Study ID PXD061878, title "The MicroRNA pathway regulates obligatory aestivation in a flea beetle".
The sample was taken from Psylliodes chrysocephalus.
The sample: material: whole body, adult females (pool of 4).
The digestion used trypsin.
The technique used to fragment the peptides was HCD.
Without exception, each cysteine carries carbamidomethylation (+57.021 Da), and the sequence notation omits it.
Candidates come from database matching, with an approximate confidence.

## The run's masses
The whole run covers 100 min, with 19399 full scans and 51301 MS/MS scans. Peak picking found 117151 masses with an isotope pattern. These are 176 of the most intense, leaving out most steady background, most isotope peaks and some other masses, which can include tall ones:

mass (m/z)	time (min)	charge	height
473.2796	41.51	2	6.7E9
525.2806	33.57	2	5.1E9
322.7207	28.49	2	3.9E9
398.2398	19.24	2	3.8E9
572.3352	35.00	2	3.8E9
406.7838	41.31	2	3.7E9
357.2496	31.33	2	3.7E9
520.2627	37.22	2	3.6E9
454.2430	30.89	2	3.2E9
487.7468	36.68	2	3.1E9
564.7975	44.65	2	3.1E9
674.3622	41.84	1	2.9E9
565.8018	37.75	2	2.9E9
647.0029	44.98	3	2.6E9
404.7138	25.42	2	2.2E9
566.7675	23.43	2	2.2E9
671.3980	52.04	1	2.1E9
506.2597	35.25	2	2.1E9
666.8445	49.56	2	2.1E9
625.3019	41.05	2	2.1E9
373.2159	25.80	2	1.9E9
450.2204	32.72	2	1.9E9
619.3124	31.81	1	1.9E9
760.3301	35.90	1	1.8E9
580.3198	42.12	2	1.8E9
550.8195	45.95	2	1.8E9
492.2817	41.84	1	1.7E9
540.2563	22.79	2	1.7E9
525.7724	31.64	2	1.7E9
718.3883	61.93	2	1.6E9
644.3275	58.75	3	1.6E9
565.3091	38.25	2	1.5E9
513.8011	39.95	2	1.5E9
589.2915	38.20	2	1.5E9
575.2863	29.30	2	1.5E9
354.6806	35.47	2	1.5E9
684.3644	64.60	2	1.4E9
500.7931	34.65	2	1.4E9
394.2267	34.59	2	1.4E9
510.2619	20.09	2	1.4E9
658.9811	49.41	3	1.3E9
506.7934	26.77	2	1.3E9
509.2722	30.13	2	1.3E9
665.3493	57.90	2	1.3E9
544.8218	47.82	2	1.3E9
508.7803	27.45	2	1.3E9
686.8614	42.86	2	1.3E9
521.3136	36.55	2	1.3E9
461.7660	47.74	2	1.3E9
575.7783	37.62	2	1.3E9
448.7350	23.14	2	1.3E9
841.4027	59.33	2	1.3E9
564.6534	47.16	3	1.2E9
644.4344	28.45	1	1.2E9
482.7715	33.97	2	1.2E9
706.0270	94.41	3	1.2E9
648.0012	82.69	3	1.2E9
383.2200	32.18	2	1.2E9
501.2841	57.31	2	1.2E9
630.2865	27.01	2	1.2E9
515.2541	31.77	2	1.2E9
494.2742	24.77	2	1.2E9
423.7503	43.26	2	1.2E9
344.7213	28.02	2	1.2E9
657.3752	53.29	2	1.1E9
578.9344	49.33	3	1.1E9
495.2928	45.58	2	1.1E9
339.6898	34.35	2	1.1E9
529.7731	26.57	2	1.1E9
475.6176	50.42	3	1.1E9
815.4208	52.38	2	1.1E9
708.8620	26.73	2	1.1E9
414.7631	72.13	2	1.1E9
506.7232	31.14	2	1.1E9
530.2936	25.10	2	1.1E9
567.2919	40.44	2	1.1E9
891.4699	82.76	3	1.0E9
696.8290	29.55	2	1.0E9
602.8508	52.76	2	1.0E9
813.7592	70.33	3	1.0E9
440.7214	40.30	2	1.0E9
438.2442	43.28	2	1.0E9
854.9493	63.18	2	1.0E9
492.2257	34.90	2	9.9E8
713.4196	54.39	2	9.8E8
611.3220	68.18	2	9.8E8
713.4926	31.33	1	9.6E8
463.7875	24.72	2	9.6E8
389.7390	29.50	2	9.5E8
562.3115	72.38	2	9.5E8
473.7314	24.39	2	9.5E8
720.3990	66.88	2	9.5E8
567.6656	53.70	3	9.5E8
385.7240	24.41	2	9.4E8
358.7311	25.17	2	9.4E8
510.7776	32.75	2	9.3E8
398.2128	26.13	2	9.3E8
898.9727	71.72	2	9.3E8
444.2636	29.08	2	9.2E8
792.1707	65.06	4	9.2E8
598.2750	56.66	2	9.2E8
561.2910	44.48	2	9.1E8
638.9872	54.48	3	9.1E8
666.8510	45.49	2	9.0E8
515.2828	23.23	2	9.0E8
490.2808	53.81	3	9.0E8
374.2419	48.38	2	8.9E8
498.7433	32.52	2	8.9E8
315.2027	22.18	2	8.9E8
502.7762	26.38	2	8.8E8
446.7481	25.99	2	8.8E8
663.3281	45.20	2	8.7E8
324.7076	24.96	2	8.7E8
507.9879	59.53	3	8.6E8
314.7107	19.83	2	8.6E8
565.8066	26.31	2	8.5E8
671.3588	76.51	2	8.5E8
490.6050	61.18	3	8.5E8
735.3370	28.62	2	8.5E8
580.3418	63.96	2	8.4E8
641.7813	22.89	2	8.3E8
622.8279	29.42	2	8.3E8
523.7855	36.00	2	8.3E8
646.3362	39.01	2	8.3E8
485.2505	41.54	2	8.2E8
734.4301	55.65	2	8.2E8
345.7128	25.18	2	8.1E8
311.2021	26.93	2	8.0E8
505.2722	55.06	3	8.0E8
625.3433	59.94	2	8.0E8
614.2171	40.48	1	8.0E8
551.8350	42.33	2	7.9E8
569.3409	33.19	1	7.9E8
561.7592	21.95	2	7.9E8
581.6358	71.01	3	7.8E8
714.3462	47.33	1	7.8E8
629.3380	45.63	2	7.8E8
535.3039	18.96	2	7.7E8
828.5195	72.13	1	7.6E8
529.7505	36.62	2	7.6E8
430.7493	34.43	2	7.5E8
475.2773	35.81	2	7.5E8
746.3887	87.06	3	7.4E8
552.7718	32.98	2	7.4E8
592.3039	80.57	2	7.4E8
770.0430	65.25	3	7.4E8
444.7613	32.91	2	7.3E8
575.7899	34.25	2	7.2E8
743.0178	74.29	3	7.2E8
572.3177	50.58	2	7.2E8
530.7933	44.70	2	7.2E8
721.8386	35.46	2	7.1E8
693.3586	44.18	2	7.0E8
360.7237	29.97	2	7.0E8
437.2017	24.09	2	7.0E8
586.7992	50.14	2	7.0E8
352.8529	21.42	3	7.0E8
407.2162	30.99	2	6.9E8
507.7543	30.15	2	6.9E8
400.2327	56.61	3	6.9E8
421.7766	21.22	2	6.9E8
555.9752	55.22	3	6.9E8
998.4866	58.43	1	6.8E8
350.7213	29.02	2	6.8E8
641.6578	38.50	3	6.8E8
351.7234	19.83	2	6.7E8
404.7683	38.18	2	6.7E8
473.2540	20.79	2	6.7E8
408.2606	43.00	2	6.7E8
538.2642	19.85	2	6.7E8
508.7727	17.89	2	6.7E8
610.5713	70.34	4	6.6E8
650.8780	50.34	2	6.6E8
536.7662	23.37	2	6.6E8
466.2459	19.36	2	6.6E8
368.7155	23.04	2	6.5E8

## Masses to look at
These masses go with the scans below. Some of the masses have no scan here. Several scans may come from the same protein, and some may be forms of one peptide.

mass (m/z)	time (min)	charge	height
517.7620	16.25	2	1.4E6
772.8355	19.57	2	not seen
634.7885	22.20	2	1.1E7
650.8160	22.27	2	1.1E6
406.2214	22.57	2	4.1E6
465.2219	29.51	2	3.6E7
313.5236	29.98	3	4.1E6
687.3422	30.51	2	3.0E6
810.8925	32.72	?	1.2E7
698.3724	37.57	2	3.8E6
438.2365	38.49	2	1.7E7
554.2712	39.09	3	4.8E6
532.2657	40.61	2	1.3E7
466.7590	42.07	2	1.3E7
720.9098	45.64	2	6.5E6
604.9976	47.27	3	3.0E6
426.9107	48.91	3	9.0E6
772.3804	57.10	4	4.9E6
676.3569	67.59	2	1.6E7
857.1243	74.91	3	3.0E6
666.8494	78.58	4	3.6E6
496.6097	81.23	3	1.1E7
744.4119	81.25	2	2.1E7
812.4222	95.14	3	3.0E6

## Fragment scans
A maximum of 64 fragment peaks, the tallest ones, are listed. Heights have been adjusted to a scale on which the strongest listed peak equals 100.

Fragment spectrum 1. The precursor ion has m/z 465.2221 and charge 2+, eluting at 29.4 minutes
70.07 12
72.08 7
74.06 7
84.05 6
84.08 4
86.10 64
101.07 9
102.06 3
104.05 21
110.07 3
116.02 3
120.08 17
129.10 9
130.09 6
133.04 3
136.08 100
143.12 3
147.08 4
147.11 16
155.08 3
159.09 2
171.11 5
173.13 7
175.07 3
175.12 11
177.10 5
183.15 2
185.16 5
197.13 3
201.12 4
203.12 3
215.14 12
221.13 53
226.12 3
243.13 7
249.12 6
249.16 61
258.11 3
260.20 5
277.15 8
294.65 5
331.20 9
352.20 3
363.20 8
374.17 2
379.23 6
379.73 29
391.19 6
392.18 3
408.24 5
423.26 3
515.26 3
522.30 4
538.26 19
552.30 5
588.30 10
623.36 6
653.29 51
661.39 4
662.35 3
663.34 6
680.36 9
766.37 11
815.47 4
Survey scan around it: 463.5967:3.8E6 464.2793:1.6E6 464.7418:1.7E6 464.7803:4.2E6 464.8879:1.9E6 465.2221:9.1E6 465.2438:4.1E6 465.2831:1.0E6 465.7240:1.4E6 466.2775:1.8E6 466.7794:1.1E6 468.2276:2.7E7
Peak annotations: 175.12 y1 | 391.19 y3 | 538.26 y4 | 653.29 y5 | 766.37 y6 | 277.15 b2 | 392.18 b3 | 249.16 a2 | 84.05 imm E-H2O | 86.10 imm L/I | 102.06 imm E | 120.08 imm F | 136.08 imm Y
Matches: {"YLDFSER": "very strong, 98%"}
From: Large ribosomal subunit protein uL2 (PSYICH_LOCUS1052, A0A9P0CE71)

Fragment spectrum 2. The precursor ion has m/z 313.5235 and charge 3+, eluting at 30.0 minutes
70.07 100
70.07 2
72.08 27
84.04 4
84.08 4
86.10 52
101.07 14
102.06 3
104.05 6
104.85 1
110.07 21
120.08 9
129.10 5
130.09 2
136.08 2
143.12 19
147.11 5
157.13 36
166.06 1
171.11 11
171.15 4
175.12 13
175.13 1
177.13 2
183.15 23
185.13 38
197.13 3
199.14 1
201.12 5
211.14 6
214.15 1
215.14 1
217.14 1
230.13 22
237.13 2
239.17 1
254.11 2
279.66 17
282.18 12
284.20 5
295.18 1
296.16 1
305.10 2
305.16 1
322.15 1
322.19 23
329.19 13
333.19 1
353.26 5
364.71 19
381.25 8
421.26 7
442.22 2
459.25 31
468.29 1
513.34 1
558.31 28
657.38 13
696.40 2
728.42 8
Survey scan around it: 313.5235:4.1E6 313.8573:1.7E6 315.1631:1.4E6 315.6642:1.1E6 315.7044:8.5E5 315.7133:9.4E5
Peak annotations: 175.12 y1 | 322.19 y2 | 459.25 y3 | 230.13 y3++ | 558.31 y4 | 279.66 y4++ | 657.38 y5 | 329.19 y5++ | 728.42 y6 | 364.71 y6++ | 421.26 y7++ | 211.14 b2 | 282.18 b3 | 381.25 b4 | 305.16 y2-NH3 | 442.22 y3-NH3 | 183.15 a2 | 353.26 a4 | 143.12 int AV-CO | 157.13 int LA-CO | 171.11 int AV | 171.15 int VV-CO | 185.13 int LA | 199.14 int VV | 237.13 int VH | 284.20 int LAV | 70.07 imm P | 72.08 imm V | 86.10 imm L/I | 110.07 imm H | 120.08 imm F
Matches: {"PLAVVHFR": "very strong, 99%"}
From: Large ribosomal subunit protein uL2 (PSYICH_LOCUS1052, A0A9P0CE71)

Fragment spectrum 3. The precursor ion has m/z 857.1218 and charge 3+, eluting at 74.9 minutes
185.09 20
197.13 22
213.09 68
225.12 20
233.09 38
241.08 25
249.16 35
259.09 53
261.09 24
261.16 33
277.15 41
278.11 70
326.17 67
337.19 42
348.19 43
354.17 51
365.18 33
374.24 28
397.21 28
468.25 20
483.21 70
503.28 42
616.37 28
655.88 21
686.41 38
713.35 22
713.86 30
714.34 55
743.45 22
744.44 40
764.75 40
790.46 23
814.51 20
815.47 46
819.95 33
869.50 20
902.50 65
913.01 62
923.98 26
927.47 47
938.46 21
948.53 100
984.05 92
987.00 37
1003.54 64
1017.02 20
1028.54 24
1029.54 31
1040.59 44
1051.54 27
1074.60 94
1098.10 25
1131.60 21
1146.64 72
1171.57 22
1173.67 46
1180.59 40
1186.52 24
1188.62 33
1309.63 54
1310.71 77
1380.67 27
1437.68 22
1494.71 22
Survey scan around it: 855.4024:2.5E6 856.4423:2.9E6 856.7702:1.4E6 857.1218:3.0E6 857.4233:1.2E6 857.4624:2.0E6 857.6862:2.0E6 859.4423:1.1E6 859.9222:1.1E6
Peak annotations: 790.46 y7 | 1074.60 y10 | 1173.67 y11 | 655.88 y12++ | 819.95 y15++ | 869.50 y16++ | 913.01 y17++ | 948.53 y18++ | 984.05 y19++ | 1040.59 y20++ | 1098.10 y21++ | 1146.64 y22++ | 764.75 y22+++ | 278.11 b2 | 261.09 b2-NH3 | 326.17 int PDL | 397.21 int PDLA | 468.25 int PDLAA
Matches: {"YNPDLAASVTNIHVGNLGLGQLFR": "very strong, 99%"}
From: Sedoheptulokinase (PSYICH_LOCUS11606, A0A9P0GIG4)

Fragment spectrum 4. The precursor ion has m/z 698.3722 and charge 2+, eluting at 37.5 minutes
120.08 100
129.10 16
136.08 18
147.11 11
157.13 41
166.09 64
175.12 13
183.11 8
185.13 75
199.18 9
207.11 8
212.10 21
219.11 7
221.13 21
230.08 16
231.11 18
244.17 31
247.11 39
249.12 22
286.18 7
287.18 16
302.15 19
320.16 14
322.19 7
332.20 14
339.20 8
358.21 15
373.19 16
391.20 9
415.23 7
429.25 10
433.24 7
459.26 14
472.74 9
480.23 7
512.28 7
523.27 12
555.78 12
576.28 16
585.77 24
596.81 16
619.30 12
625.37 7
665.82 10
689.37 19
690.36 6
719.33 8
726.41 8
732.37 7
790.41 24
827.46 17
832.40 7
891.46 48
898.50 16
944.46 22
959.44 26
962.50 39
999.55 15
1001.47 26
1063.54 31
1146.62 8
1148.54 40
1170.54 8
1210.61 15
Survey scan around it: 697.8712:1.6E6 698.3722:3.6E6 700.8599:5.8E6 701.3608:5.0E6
Peak annotations: -
Matches: no reliable match

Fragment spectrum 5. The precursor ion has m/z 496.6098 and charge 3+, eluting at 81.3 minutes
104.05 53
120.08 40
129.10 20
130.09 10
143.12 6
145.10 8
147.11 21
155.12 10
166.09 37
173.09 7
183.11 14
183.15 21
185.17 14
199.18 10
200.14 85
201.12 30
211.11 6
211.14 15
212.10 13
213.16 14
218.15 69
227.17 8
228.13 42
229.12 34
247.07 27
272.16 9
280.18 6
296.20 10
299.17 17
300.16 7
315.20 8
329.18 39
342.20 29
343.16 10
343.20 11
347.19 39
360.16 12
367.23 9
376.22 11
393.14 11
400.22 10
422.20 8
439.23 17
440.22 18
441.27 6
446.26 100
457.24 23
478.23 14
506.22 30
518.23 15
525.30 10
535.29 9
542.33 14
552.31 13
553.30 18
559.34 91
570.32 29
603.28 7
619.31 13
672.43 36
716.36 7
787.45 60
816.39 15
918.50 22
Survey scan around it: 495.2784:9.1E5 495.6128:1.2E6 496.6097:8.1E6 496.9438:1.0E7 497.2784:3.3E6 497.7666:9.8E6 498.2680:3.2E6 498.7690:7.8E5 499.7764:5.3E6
Peak annotations: 147.11 y1 | 218.15 y2 | 347.19 y3 | 446.26 y4 | 559.34 y5 | 280.18 y5++ | 672.43 y6 | 787.45 y7 | 918.50 y8 | 228.13 b2 | 299.17 b3 | 400.22 b4 | 457.24 b5 | 570.32 b6 | 816.39 b8 | 129.10 y1-H2O | 130.09 y1-NH3 | 201.12 y2-NH3 | 329.18 y3-H2O | 211.11 b2-NH3 | 439.23 b5-H2O | 440.22 b5-NH3 | 552.31 b6-H2O | 553.30 b6-NH3 | 200.14 a2 | 542.33 a6 | 145.10 int AT-CO | 173.09 int AT | 185.17 int LV-CO | 199.18 int LL-CO | 213.16 int LV | 227.17 int LL | 229.12 int DL | 247.07 int MD | 272.16 int TGL | 300.16 int VEA | 342.20 int DLL | 343.20 int LATG | 360.16 int LMD | 441.27 int DLLV | 104.05 imm M
Matches: {"NLATGLMDLLVEAK": "very strong, 99%"}
From: RNA helicase (PSYICH_LOCUS380, A0A9P0CH53)

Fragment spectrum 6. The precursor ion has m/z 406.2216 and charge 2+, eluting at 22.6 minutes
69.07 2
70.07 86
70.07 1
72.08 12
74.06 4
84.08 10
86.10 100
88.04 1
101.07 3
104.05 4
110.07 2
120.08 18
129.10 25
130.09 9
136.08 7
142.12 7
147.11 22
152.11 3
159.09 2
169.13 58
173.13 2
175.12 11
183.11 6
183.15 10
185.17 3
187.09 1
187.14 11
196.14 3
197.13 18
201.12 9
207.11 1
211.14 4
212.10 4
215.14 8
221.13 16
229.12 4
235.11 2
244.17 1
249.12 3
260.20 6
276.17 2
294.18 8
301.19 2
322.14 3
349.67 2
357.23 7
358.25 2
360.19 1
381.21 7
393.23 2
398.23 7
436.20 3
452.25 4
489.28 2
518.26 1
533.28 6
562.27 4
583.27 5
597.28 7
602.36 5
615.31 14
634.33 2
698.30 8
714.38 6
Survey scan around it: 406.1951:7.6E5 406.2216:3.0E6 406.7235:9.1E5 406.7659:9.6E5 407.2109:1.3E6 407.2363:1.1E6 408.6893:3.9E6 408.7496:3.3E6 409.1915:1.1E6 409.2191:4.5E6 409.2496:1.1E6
Peak annotations: 147.11 y1 | 294.18 y2 | 381.21 y3 | 452.25 y4 | 615.31 y5 | 714.38 y6 | 197.13 b2 | 360.19 b3 | 518.26 b5 | 129.10 y1-H2O | 130.09 y1-NH3 | 169.13 a2 | 207.11 int YA-CO | 235.11 int YA | 322.14 int YAS | 70.07 imm P | 72.08 imm V | 84.08 imm K-NH3 | 120.08 imm F | 136.08 imm Y
Matches: {"PVYASFK": "very strong, 99%"}
From: Mitochondrial-processing peptidase subunit alpha (PSYICH_LOCUS11968, A0A9P0D623)

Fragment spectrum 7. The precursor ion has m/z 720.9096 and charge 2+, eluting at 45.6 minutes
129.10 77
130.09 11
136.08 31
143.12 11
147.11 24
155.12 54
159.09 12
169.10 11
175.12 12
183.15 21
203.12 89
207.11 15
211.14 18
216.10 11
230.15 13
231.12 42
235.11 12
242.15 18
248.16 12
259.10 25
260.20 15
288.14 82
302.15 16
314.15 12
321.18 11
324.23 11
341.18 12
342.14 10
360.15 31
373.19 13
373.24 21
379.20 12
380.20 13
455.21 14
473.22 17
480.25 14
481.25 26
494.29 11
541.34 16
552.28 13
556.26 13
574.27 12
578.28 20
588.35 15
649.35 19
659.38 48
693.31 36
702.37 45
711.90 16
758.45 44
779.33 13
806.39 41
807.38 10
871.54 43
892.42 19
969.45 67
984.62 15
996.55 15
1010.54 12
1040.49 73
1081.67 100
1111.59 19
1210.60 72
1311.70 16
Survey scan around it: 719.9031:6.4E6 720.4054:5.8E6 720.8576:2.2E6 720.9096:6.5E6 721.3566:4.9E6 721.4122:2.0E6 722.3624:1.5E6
Peak annotations: 175.12 y1 | 588.35 y6 | 659.38 y7 | 758.45 y8 | 871.54 y9 | 984.62 y10 | 1081.67 y11 | 541.34 y11++ | 259.10 b3 | 360.15 b4 | 342.14 b4-H2O | 552.28 b6-H2O | 711.90 precursor-H2O++ | 242.15 int AVA | 324.23 int PIL
Matches: {"SGNTPILVATAVAAR": "very strong, 99%"}
From: RNA helicase (PSYICH_LOCUS380, A0A9P0CH53)
Apparently also in the isolation window: VMGLAYLDQESSK (2+, m/z 720.86): 147.11 y1 | 231.12 b2 | 288.14 b3 | 321.18 y3 | 578.28 y5 | 693.31 y6 | 806.39 y7 | 969.45 y8 | 1040.49 y9

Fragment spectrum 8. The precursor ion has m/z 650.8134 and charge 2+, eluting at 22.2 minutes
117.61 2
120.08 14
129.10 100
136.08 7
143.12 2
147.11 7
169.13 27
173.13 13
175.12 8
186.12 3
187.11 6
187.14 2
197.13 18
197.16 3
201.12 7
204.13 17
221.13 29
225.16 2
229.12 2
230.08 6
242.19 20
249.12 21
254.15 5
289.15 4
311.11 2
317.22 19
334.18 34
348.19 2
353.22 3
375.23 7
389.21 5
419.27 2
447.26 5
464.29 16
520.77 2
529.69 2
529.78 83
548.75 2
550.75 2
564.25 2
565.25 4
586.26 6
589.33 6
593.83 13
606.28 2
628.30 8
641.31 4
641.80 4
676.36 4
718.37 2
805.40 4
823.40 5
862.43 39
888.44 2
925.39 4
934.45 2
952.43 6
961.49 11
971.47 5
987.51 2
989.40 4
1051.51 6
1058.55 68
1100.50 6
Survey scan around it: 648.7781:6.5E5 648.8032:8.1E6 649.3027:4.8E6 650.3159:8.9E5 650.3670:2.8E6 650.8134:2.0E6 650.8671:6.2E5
Peak annotations: 147.11 y1 | 389.21 y3 | 589.33 y5 | 676.36 y6 | 823.40 y7 | 952.43 y8 | 1051.51 y9 | 249.12 b2 | 348.19 b3 | 129.10 y1-H2O | 888.44 y8-CH4SO | 987.51 y9-CH4SO | 221.13 a2 | 641.31 precursor-H2O++ | 641.80 precursor-NH3++ | 120.08 imm F
Matches: {"TFVEM(ox)SSLNQK as its M+1 isotope": "strong, 85%"}
From: Tropomyosin (PSYICH_LOCUS13360, A0A9P0GJV2)

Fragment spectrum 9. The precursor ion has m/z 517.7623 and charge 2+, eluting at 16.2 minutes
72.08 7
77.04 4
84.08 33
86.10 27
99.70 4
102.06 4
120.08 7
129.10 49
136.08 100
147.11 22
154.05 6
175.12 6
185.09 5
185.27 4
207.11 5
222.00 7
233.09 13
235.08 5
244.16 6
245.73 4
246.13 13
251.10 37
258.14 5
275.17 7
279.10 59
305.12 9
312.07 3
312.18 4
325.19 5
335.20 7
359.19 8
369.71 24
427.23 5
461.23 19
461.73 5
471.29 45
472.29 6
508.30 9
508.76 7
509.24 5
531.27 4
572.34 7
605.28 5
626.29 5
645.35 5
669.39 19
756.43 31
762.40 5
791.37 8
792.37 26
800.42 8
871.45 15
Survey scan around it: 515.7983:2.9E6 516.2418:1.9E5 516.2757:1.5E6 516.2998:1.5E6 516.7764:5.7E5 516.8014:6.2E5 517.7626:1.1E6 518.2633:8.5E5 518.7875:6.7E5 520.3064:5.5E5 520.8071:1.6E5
Peak annotations: 147.11 y1 | 275.17 y2 | 471.29 y4 | 572.34 y5 | 669.39 y6 | 335.20 y6++ | 756.43 y7 | 871.45 y8 | 279.10 b2 | 129.10 y1-H2O | 258.14 y2-NH3 | 369.71 y7-H2O++ | 427.23 y8-H2O++ | 251.10 a2 | 509.24 precursor-NH3++ | 185.09 int SP | 325.19 int PVQ | 72.08 imm V | 84.08 imm K-NH3 | 136.08 imm Y
Matches: {"YDSPTPVQK": "very strong, 99%"}
From: RNA helicase (PSYICH_LOCUS380, A0A9P0CH53)

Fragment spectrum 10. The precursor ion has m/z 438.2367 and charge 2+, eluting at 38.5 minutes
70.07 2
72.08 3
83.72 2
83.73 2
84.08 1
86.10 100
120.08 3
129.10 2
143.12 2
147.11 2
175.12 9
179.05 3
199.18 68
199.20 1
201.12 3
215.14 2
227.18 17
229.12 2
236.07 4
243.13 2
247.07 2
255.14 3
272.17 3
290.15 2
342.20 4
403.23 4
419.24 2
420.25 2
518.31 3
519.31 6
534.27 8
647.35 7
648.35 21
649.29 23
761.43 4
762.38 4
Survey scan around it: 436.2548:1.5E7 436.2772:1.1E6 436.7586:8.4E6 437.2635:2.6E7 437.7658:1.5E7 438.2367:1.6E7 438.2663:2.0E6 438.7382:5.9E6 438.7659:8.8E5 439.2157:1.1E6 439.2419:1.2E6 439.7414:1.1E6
Peak annotations: 175.12 y1 | 290.15 y2 | 403.23 y3 | 534.27 y4 | 649.29 y5 | 762.38 y6 | 227.18 b2 | 342.20 b3 | 199.18 a2 | 201.12 int LD-CO | 229.12 int LD | 247.07 int DM | 86.10 imm L/I
Matches: {"LLDMIDR": "very strong, 99%"}
From: RNA helicase (PSYICH_LOCUS380, A0A9P0CH53)

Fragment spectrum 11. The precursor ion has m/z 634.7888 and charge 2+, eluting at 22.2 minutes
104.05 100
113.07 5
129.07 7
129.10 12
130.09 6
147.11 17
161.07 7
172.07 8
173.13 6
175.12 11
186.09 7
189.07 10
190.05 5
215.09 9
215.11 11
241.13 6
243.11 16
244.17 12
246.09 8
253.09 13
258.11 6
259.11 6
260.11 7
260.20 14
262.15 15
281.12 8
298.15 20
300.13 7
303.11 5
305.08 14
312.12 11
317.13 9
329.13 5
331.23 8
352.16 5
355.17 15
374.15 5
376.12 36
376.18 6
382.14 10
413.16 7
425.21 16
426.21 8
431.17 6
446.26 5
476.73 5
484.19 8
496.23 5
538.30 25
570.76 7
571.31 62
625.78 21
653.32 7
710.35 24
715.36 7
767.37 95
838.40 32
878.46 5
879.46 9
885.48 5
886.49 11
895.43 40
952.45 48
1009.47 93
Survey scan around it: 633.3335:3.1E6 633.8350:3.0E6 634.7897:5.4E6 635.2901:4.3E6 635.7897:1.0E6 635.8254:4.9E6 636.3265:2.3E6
Peak annotations: 175.12 y1 | 262.15 y2 | 425.21 y3 | 538.30 y4 | 653.32 y5 | 710.35 y6 | 767.37 y7 | 838.40 y8 | 895.43 y9 | 952.45 y10 | 476.73 y10++ | 1009.47 y11 | 570.76 y12++ | 129.07 b2 | 260.11 b3 | 317.13 b4 | 374.15 b5 | 431.17 b6 | 496.23 y11-H2O++ | 413.16 b6-H2O | 484.19 b7-H2O | 625.78 precursor-H2O++ | 161.07 int GM-CO | 172.07 int GGG | 186.09 int GGA | 189.07 int GM | 243.11 int GGGA | 246.09 int GMG | 303.11 int GMGG | 104.05 imm M
Matches: {"AGMGGGAGGDLYSR": "very strong, 99%"}
From: RRM domain-containing protein (PSYICH_LOCUS2705, A0A9P0CIU7)

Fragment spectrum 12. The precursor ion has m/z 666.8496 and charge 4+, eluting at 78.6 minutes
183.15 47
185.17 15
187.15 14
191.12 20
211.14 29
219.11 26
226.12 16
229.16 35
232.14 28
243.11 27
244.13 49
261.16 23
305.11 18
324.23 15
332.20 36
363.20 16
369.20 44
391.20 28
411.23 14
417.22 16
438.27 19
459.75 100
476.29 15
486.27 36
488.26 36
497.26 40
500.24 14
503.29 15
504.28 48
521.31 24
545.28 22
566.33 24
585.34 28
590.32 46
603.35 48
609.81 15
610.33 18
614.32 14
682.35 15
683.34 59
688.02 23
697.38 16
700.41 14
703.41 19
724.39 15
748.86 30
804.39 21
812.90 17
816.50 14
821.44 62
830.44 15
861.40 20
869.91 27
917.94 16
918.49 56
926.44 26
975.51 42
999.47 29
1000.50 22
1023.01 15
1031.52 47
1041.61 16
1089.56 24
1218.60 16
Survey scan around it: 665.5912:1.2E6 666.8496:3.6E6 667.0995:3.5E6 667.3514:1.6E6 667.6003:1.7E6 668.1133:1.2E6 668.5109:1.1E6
Peak annotations: 232.14 y2 | 369.20 y3 | 497.26 y4 | 724.39 y6 | 821.44 y7 | 411.23 y7++ | 918.49 y8 | 459.75 y8++ | 975.51 y9 | 488.26 y9++ | 1089.56 y10 | 545.28 y10++ | 1218.60 y11 | 609.81 y11++ | 683.34 y12++ | 748.86 y13++ | 812.90 y14++ | 869.91 y15++ | 926.44 y16++ | 1031.52 y18++ | 688.02 y18+++ | 244.13 b3 | 391.20 b4 | 504.28 b5 | 603.35 b6 | 700.41 b7 | 861.40 y15-NH3++ | 917.94 y16-NH3++ | 1023.01 y18-NH3++ | 226.12 b3-H2O | 486.27 b5-H2O | 585.34 b6-H2O | 363.20 a4 | 476.29 a5 | 183.15 int PI-CO | 191.12 int AF-CO | 211.14 int PI | 219.11 int AF | 243.11 int NQ | 261.16 int FL | 324.23 int PIL | 332.20 int AFL | 438.27 int PILN | 566.33 int PILNQ
Matches: {"TAAFLVPILNQMFENGPPNIQHGR": "very strong, 99%"}
From: RNA helicase (PSYICH_LOCUS380, A0A9P0CH53)

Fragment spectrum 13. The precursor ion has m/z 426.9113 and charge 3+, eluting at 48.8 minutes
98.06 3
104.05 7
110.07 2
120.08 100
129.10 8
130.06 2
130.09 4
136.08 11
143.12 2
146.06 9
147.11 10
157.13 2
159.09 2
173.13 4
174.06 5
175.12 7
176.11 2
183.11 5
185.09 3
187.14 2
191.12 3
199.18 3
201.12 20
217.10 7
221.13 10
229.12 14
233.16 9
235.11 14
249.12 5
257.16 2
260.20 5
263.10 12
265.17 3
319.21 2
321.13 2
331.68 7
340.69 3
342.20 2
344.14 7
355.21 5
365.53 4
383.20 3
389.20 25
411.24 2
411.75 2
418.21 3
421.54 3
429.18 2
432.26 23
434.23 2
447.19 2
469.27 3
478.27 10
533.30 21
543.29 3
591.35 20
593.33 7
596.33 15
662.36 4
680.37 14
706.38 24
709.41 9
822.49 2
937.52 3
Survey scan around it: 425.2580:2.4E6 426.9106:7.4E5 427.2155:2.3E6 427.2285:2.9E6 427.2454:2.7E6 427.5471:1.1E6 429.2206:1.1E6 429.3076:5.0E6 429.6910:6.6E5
Peak annotations: 175.12 y1 | 411.24 y3 | 596.33 y5 | 709.41 y6 | 355.21 y6++ | 822.49 y7 | 411.75 y7++ | 937.52 y8 | 469.27 y8++ | 229.12 b2 | 342.20 b3 | 257.16 y2-NH3 | 201.12 a2 | 110.07 imm H
Matches: {"LDLDILGQHVR": "very strong, 99%"}
From: Sodium/calcium exchanger membrane region domain-containing protein (PSYICH_LOCUS14691, A0A9P0DBS3)

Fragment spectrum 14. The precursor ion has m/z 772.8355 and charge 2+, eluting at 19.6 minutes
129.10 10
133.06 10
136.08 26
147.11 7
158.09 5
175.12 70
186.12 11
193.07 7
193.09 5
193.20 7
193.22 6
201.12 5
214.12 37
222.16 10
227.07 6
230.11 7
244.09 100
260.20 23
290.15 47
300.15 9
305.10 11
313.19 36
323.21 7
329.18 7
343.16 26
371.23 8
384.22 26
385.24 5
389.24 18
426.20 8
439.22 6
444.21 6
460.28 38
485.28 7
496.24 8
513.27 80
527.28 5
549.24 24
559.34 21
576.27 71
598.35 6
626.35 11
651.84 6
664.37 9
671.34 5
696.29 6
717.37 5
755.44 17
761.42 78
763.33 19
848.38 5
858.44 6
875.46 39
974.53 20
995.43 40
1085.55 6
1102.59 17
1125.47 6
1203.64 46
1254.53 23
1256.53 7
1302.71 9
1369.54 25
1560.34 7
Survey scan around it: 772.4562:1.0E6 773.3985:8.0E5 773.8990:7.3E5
Peak annotations: 175.12 y1 | 290.15 y2 | 696.29 y6 | 995.43 y9 | 576.27 y10++ | 549.24 b5 | 848.38 b8 | 1125.47 b11 | 1254.53 b12 | 1369.54 b13 | 158.09 y1-NH3 | 763.33 precursor-H2O++ | 136.08 imm Y
Matches: {"GGYDRPAMGGYEDR as its M+1 isotope": "strong, 90%"}
From: RRM domain-containing protein (PSYICH_LOCUS2705, A0A9P0CIU7)

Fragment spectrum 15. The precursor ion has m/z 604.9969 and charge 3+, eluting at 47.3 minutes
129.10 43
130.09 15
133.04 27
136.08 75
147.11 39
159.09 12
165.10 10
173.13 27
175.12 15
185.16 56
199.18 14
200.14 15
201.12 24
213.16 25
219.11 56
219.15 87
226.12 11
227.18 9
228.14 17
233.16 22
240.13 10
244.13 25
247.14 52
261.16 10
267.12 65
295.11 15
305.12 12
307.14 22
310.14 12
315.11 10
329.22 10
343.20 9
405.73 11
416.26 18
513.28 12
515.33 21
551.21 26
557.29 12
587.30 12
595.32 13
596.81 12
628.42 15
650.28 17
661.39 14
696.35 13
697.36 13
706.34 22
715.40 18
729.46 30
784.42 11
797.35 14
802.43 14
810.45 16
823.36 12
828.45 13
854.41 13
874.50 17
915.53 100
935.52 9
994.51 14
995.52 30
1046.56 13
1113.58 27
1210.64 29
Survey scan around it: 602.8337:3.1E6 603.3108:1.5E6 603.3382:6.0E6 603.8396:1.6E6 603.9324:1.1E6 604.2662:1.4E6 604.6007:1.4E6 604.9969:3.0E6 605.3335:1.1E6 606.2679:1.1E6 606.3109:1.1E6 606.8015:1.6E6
Peak annotations: 147.11 y1 | 715.40 y6 | 802.43 y7 | 1113.58 y10 | 557.29 y10++ | 1210.64 y11 | 247.14 b2 | 129.10 y1-H2O | 130.09 y1-NH3 | 784.42 y7-H2O | 596.81 y11-H2O++ | 697.36 y13-NH3++ | 219.15 a2 | 226.12 int VGS-H2O | 244.13 int VGS | 310.14 int PPD
Matches: {"VFVGSLPPDVSPDDLKK": "strong, 90%"}
From: RRM domain-containing protein (PSYICH_LOCUS2705, A0A9P0CIU7)

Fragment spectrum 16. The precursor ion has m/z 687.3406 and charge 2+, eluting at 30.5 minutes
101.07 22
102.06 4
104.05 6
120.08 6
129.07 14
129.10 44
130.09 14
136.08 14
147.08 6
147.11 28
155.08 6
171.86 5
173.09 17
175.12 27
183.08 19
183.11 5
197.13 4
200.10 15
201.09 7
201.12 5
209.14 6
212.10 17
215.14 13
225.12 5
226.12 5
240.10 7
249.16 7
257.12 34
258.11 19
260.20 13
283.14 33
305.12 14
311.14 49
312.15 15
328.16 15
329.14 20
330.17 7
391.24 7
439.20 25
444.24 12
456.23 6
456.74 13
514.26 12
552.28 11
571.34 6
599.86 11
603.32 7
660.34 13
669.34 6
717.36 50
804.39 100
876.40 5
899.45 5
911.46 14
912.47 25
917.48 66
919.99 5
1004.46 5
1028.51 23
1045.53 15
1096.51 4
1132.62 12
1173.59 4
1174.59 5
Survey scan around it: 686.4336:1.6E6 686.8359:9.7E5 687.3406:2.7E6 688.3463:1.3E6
Peak annotations: 147.11 y1 | 260.20 y2 | 391.24 y3 | 603.32 y5 | 660.34 y6 | 717.36 y7 | 804.39 y8 | 917.48 y9 | 1045.53 y10 | 1173.59 y12 | 201.09 b2 | 258.11 b3 | 329.14 b4 | 129.10 y1-H2O | 130.09 y1-NH3 | 1028.51 y10-NH3 | 514.26 y10-H2O++ | 183.08 b2-H2O | 240.10 b3-H2O | 311.14 b4-H2O | 439.20 b5-H2O | 552.28 b6-H2O | 102.06 a1 | 173.09 a2 | 129.07 int AG | 155.08 int GP | 183.11 int LS-H2O | 200.10 int AQ | 201.12 int LS | 212.10 int GGP | 257.12 int GAQ | 328.16 int AGAQ | 101.07 imm Q | 104.05 imm M | 1174.59 y12 M+1
Matches: {"EAGAQLSGGPDMIK": "very strong, 99%"}
From: Mitochondrial ribosomal protein L1 (PSYICH_LOCUS13755, A0A9P0D3L4)

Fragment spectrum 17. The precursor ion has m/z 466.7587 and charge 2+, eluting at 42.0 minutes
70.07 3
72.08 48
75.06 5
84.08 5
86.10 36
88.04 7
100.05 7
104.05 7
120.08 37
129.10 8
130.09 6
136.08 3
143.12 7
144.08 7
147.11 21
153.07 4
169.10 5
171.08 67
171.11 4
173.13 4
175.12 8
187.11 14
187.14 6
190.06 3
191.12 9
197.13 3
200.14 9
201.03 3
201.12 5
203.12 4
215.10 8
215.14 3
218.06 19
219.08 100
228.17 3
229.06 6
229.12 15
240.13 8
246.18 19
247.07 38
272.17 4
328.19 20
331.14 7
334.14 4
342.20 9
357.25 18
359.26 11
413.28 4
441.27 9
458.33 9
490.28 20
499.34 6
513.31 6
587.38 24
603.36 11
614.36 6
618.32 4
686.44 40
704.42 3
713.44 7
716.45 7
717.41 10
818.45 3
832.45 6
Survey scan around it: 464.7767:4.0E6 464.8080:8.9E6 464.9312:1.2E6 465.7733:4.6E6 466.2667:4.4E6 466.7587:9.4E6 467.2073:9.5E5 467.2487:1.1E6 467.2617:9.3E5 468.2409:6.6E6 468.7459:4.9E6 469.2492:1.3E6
Peak annotations: 147.11 y1 | 246.18 y2 | 359.26 y3 | 458.33 y4 | 587.38 y5 | 686.44 y6 | 247.07 b2 | 129.10 y1-H2O | 130.09 y1-NH3 | 228.17 y2-H2O | 229.06 b2-H2O | 88.04 a1 | 219.08 a2 | 201.12 int VE-CO | 229.12 int VE | 328.19 int VEV | 342.20 int EVI | 441.27 int VEVI | 72.08 imm V | 84.08 imm K-NH3 | 86.10 imm L/I | 104.05 imm M
Matches: {"DMVEVIVK": "very strong, 99%"}
From: Mitochondrial-processing peptidase subunit alpha (PSYICH_LOCUS11968, A0A9P0D623)
Apparently also in the isolation window: GCILPFAR (2+, m/z 467.25): 175.12 y1 | 218.06 b2 | 331.14 b3 | 490.28 y4 | 603.36 y5 | 716.45 y6

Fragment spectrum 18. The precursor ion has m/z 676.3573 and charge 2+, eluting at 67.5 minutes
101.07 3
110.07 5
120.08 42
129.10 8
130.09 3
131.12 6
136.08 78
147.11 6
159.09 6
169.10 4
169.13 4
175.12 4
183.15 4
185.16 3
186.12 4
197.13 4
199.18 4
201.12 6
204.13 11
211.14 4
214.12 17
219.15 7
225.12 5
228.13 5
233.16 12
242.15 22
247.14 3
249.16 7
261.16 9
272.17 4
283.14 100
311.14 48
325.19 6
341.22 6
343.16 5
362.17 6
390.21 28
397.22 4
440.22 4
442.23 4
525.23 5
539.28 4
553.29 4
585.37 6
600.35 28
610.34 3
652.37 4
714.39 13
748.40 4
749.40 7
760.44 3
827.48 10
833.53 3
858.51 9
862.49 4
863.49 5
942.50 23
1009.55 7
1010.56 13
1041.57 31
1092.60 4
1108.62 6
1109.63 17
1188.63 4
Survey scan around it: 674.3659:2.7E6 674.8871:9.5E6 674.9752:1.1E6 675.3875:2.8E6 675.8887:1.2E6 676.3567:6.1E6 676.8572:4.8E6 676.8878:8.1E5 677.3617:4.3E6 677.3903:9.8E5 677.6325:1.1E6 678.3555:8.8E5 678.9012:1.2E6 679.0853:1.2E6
Peak annotations: 147.11 y1 | 204.13 y2 | 390.21 y3 | 600.35 y5 | 714.39 y6 | 827.48 y7 | 942.50 y8 | 1041.57 y9 | 1188.63 y10 | 311.14 b2 | 129.10 y1-H2O | 130.09 y1-NH3 | 186.12 y2-H2O | 283.14 a2 | 183.15 int PI-CO | 211.14 int PI | 219.15 int FV-CO | 228.13 int IN | 247.14 int FV | 325.19 int INP | 343.16 int DIN | 362.17 int FVD | 397.22 int PIW | 442.23 int VDIN | 120.08 imm F | 136.08 imm Y | 159.09 imm W
Matches: {"YFVDINPIWGK": "very strong, 99%"}
From: Mitochondrial-processing peptidase subunit alpha (PSYICH_LOCUS11968, A0A9P0D623)

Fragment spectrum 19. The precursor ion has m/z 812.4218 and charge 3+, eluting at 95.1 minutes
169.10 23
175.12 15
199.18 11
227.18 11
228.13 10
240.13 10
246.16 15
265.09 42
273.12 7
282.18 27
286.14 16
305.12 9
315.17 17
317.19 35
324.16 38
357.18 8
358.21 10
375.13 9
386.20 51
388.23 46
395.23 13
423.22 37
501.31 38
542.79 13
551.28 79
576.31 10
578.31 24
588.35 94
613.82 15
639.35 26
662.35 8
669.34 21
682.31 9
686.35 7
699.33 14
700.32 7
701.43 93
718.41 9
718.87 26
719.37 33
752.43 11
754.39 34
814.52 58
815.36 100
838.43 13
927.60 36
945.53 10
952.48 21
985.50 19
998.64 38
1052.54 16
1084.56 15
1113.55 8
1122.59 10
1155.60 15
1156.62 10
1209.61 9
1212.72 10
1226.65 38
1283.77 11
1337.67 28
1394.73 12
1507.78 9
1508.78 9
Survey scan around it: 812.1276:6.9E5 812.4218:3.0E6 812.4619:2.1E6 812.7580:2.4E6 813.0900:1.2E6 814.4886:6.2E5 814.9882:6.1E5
Peak annotations: 265.09 y2 | 815.36 y7 | 1209.61 y11 | 227.18 b2 | 838.43 b8 | 985.50 b9 | 1084.56 b10 | 1155.60 b11 | 1226.65 b12 | 1394.73 b14 | 375.13 y3-H2O | 199.18 a2
Matches: {"LIGDPNLDFVAAPALLPPEVQMD": "strong, 90%"}
From: GTP-binding nuclear protein (PSYICH_LOCUS1538, A0A9P0G8L5)

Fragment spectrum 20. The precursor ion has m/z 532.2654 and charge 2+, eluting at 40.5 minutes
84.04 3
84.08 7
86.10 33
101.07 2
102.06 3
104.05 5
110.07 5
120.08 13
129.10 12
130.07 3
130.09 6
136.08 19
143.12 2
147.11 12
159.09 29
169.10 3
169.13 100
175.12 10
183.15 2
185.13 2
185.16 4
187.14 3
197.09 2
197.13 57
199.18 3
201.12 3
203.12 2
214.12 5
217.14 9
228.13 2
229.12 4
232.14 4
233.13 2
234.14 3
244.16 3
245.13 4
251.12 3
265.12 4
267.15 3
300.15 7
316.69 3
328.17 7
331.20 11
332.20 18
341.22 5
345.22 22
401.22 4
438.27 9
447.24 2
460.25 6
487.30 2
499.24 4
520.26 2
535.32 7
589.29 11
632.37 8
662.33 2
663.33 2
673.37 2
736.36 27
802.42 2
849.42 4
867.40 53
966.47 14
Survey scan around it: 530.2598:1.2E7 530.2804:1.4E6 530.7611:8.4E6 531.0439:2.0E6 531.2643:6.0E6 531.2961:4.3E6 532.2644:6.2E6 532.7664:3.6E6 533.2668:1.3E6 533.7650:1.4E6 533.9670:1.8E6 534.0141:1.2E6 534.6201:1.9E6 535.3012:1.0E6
Peak annotations: 175.12 y1 | 232.14 y2 | 345.22 y3 | 460.25 y4 | 589.29 y5 | 736.36 y6 | 867.40 y7 | 966.47 y8 | 197.13 b2 | 328.17 b3 | 169.13 a2 | 201.12 int DI-CO | 229.12 int DI | 84.04 imm E-H2O | 86.10 imm L/I | 102.06 imm E | 104.05 imm M | 120.08 imm F
Matches: {"PVMFEDIGR": "very strong, 99%"}
From: Mitochondrial-processing peptidase subunit alpha (PSYICH_LOCUS11968, A0A9P0D623)

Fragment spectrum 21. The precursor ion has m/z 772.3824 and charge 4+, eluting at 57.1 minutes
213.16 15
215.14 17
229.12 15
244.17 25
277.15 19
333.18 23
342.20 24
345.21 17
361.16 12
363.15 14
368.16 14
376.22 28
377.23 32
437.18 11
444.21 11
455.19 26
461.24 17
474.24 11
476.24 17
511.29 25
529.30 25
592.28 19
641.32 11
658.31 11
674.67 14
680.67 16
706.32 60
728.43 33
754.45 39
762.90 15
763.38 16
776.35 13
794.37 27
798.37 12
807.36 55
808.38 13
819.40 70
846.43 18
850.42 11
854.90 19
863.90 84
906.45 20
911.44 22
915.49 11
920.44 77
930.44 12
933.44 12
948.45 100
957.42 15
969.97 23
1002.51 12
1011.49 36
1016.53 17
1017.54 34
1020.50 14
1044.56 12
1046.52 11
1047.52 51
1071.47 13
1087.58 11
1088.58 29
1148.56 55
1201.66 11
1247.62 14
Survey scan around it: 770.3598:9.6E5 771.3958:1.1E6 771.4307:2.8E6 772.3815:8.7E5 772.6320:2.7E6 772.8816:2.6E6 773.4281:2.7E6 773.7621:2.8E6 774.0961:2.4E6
Peak annotations: 333.18 y3 | 461.24 y4 | 592.28 y5 | 706.32 y6 | 819.40 y7 | 948.45 y8 | 1047.52 y9 | 1148.56 y10 | 1247.62 y11 | 368.16 b3 | 455.19 b4 | 794.37 b7 | 957.42 b8 | 1071.47 b9 | 807.36 b14++ | 863.90 b15++ | 920.44 b16++ | 969.97 b17++ | 1020.50 b18++ | 680.67 b18+++ | 444.21 y4-NH3 | 930.44 y8-H2O | 437.18 b4-H2O | 776.35 b7-H2O | 854.90 b15-H2O++ | 911.44 b16-H2O++ | 1011.49 b18-H2O++ | 213.16 int LV | 229.12 int DL | 277.15 int IY | 342.20 int DLL
Matches: {"ETHSPEIYNKPDSDLLVTVELNMQGEK": "very strong, 99%"}
From: Mitochondrial ribosomal protein L1 (PSYICH_LOCUS13755, A0A9P0D3L4)

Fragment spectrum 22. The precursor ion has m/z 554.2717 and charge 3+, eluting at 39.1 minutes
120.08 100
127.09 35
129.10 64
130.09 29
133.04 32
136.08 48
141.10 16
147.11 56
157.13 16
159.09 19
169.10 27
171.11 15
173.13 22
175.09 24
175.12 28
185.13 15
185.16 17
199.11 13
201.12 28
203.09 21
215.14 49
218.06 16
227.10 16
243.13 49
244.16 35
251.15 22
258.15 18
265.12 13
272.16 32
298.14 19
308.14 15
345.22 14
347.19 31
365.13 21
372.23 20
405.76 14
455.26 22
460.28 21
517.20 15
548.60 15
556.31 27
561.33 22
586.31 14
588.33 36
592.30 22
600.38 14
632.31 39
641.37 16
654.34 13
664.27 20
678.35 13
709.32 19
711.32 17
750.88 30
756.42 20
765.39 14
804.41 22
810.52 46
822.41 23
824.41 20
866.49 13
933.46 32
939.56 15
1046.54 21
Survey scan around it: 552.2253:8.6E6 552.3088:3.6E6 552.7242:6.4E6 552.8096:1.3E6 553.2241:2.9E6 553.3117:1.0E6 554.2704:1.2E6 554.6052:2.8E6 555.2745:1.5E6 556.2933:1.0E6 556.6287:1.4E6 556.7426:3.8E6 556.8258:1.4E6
Peak annotations: 147.11 y1 | 347.19 y3 | 460.28 y4 | 561.33 y5 | 804.41 y7 | 933.46 y8 | 1046.54 y9 | 592.30 y10++ | 750.88 y13++ | 218.06 b2 | 365.13 b3 | 308.14 b5++ | 129.10 y1-H2O | 130.09 y1-NH3 | 258.15 y2-H2O | 272.16 y5-H2O++ | 133.04 a1 | 548.60 precursor-NH3+++ | 120.08 imm F
Matches: {"CGFLHLEDQTLAEK": "very strong, 99%"}
From: RRM domain-containing protein (PSYICH_LOCUS2705, A0A9P0CIU7)

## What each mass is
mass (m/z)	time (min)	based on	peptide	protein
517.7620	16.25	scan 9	YDSPTPVQK	RNA helicase (A0A9P0CH53)
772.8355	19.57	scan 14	GGYDRPAMGGYEDR as its M+1 isotope	RRM domain-containing protein (A0A9P0CIU7)
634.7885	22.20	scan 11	AGMGGGAGGDLYSR	RRM domain-containing protein (A0A9P0CIU7)
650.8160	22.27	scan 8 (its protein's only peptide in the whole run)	TFVEM(ox)SSLNQK as its M+1 isotope	Tropomyosin (A0A9P0GJV2) (rests on one peptide)
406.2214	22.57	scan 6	PVYASFK	Mitochondrial-processing peptidase subunit alpha (A0A9P0D623)
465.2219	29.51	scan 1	YLDFSER	Large ribosomal subunit protein uL2 (A0A9P0CE71)
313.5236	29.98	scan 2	PLAVVHFR	Large ribosomal subunit protein uL2 (A0A9P0CE71)
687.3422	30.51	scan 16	EAGAQLSGGPDMIK	Mitochondrial ribosomal protein L1 (A0A9P0D3L4)
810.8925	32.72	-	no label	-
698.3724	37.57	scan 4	no label	-
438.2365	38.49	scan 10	LLDMIDR	RNA helicase (A0A9P0CH53)
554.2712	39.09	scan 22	CGFLHLEDQTLAEK	RRM domain-containing protein (A0A9P0CIU7)
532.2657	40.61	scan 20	PVMFEDIGR	Mitochondrial-processing peptidase subunit alpha (A0A9P0D623)
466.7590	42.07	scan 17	DMVEVIVK	Mitochondrial-processing peptidase subunit alpha (A0A9P0D623)
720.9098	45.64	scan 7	SGNTPILVATAVAAR	RNA helicase (A0A9P0CH53)
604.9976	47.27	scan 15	VFVGSLPPDVSPDDLKK	RRM domain-containing protein (A0A9P0CIU7)
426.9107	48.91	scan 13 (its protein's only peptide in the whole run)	LDLDILGQHVR	Sodium/calcium exchanger membrane region domain-containing protein (A0A9P0DBS3) (rests on one peptide)
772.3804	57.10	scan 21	ETHSPEIYNKPDSDLLVTVELNMQGEK	Mitochondrial ribosomal protein L1 (A0A9P0D3L4)
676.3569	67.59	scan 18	YFVDINPIWGK	Mitochondrial-processing peptidase subunit alpha (A0A9P0D623)
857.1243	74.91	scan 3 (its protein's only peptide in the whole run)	YNPDLAASVTNIHVGNLGLGQLFR	Sedoheptulokinase (A0A9P0GIG4) (rests on one peptide)
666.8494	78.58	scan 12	TAAFLVPILNQMFENGPPNIQHGR	RNA helicase (A0A9P0CH53)
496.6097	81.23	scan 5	NLATGLMDLLVEAK	RNA helicase (A0A9P0CH53)
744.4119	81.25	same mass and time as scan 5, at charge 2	NLATGLMDLLVEAK	RNA helicase (A0A9P0CH53)
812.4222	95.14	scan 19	LIGDPNLDFVAAPALLPPEVQMD	GTP-binding nuclear protein (A0A9P0G8L5)

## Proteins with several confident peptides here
- Scans 1 and 2: 2 peptides of Large ribosomal subunit protein uL2 (PSYICH_LOCUS1052, A0A9P0CE71). These scans cover residues 31-37 and 57-64 of its 257 residues.
- Scans 5, 7, 9, 10 and 12: 5 peptides of RNA helicase (PSYICH_LOCUS380, A0A9P0CH53). These scans cover residues 265-273, 296-319, 386-392, 553-567 and 615-628 of its 735 residues.
- Scans 6, 17, 18 and 20: 4 peptides of Mitochondrial-processing peptidase subunit alpha (PSYICH_LOCUS11968, A0A9P0D623). These scans cover residues 64-70, 279-289, 410-417 and 450-458 of its 534 residues.
- Scans 11, 14, 15 and 22: 4 peptides of RRM domain-containing protein (PSYICH_LOCUS2705, A0A9P0CIU7). These scans cover residues 12-28, 45-58, 233-246 and 248-261 of its 392 residues.
- Scans 16 and 21: 2 peptides of Mitochondrial ribosomal protein L1 (PSYICH_LOCUS13755, A0A9P0D3L4). These scans cover residues 116-142 and 183-196 of its 355 residues.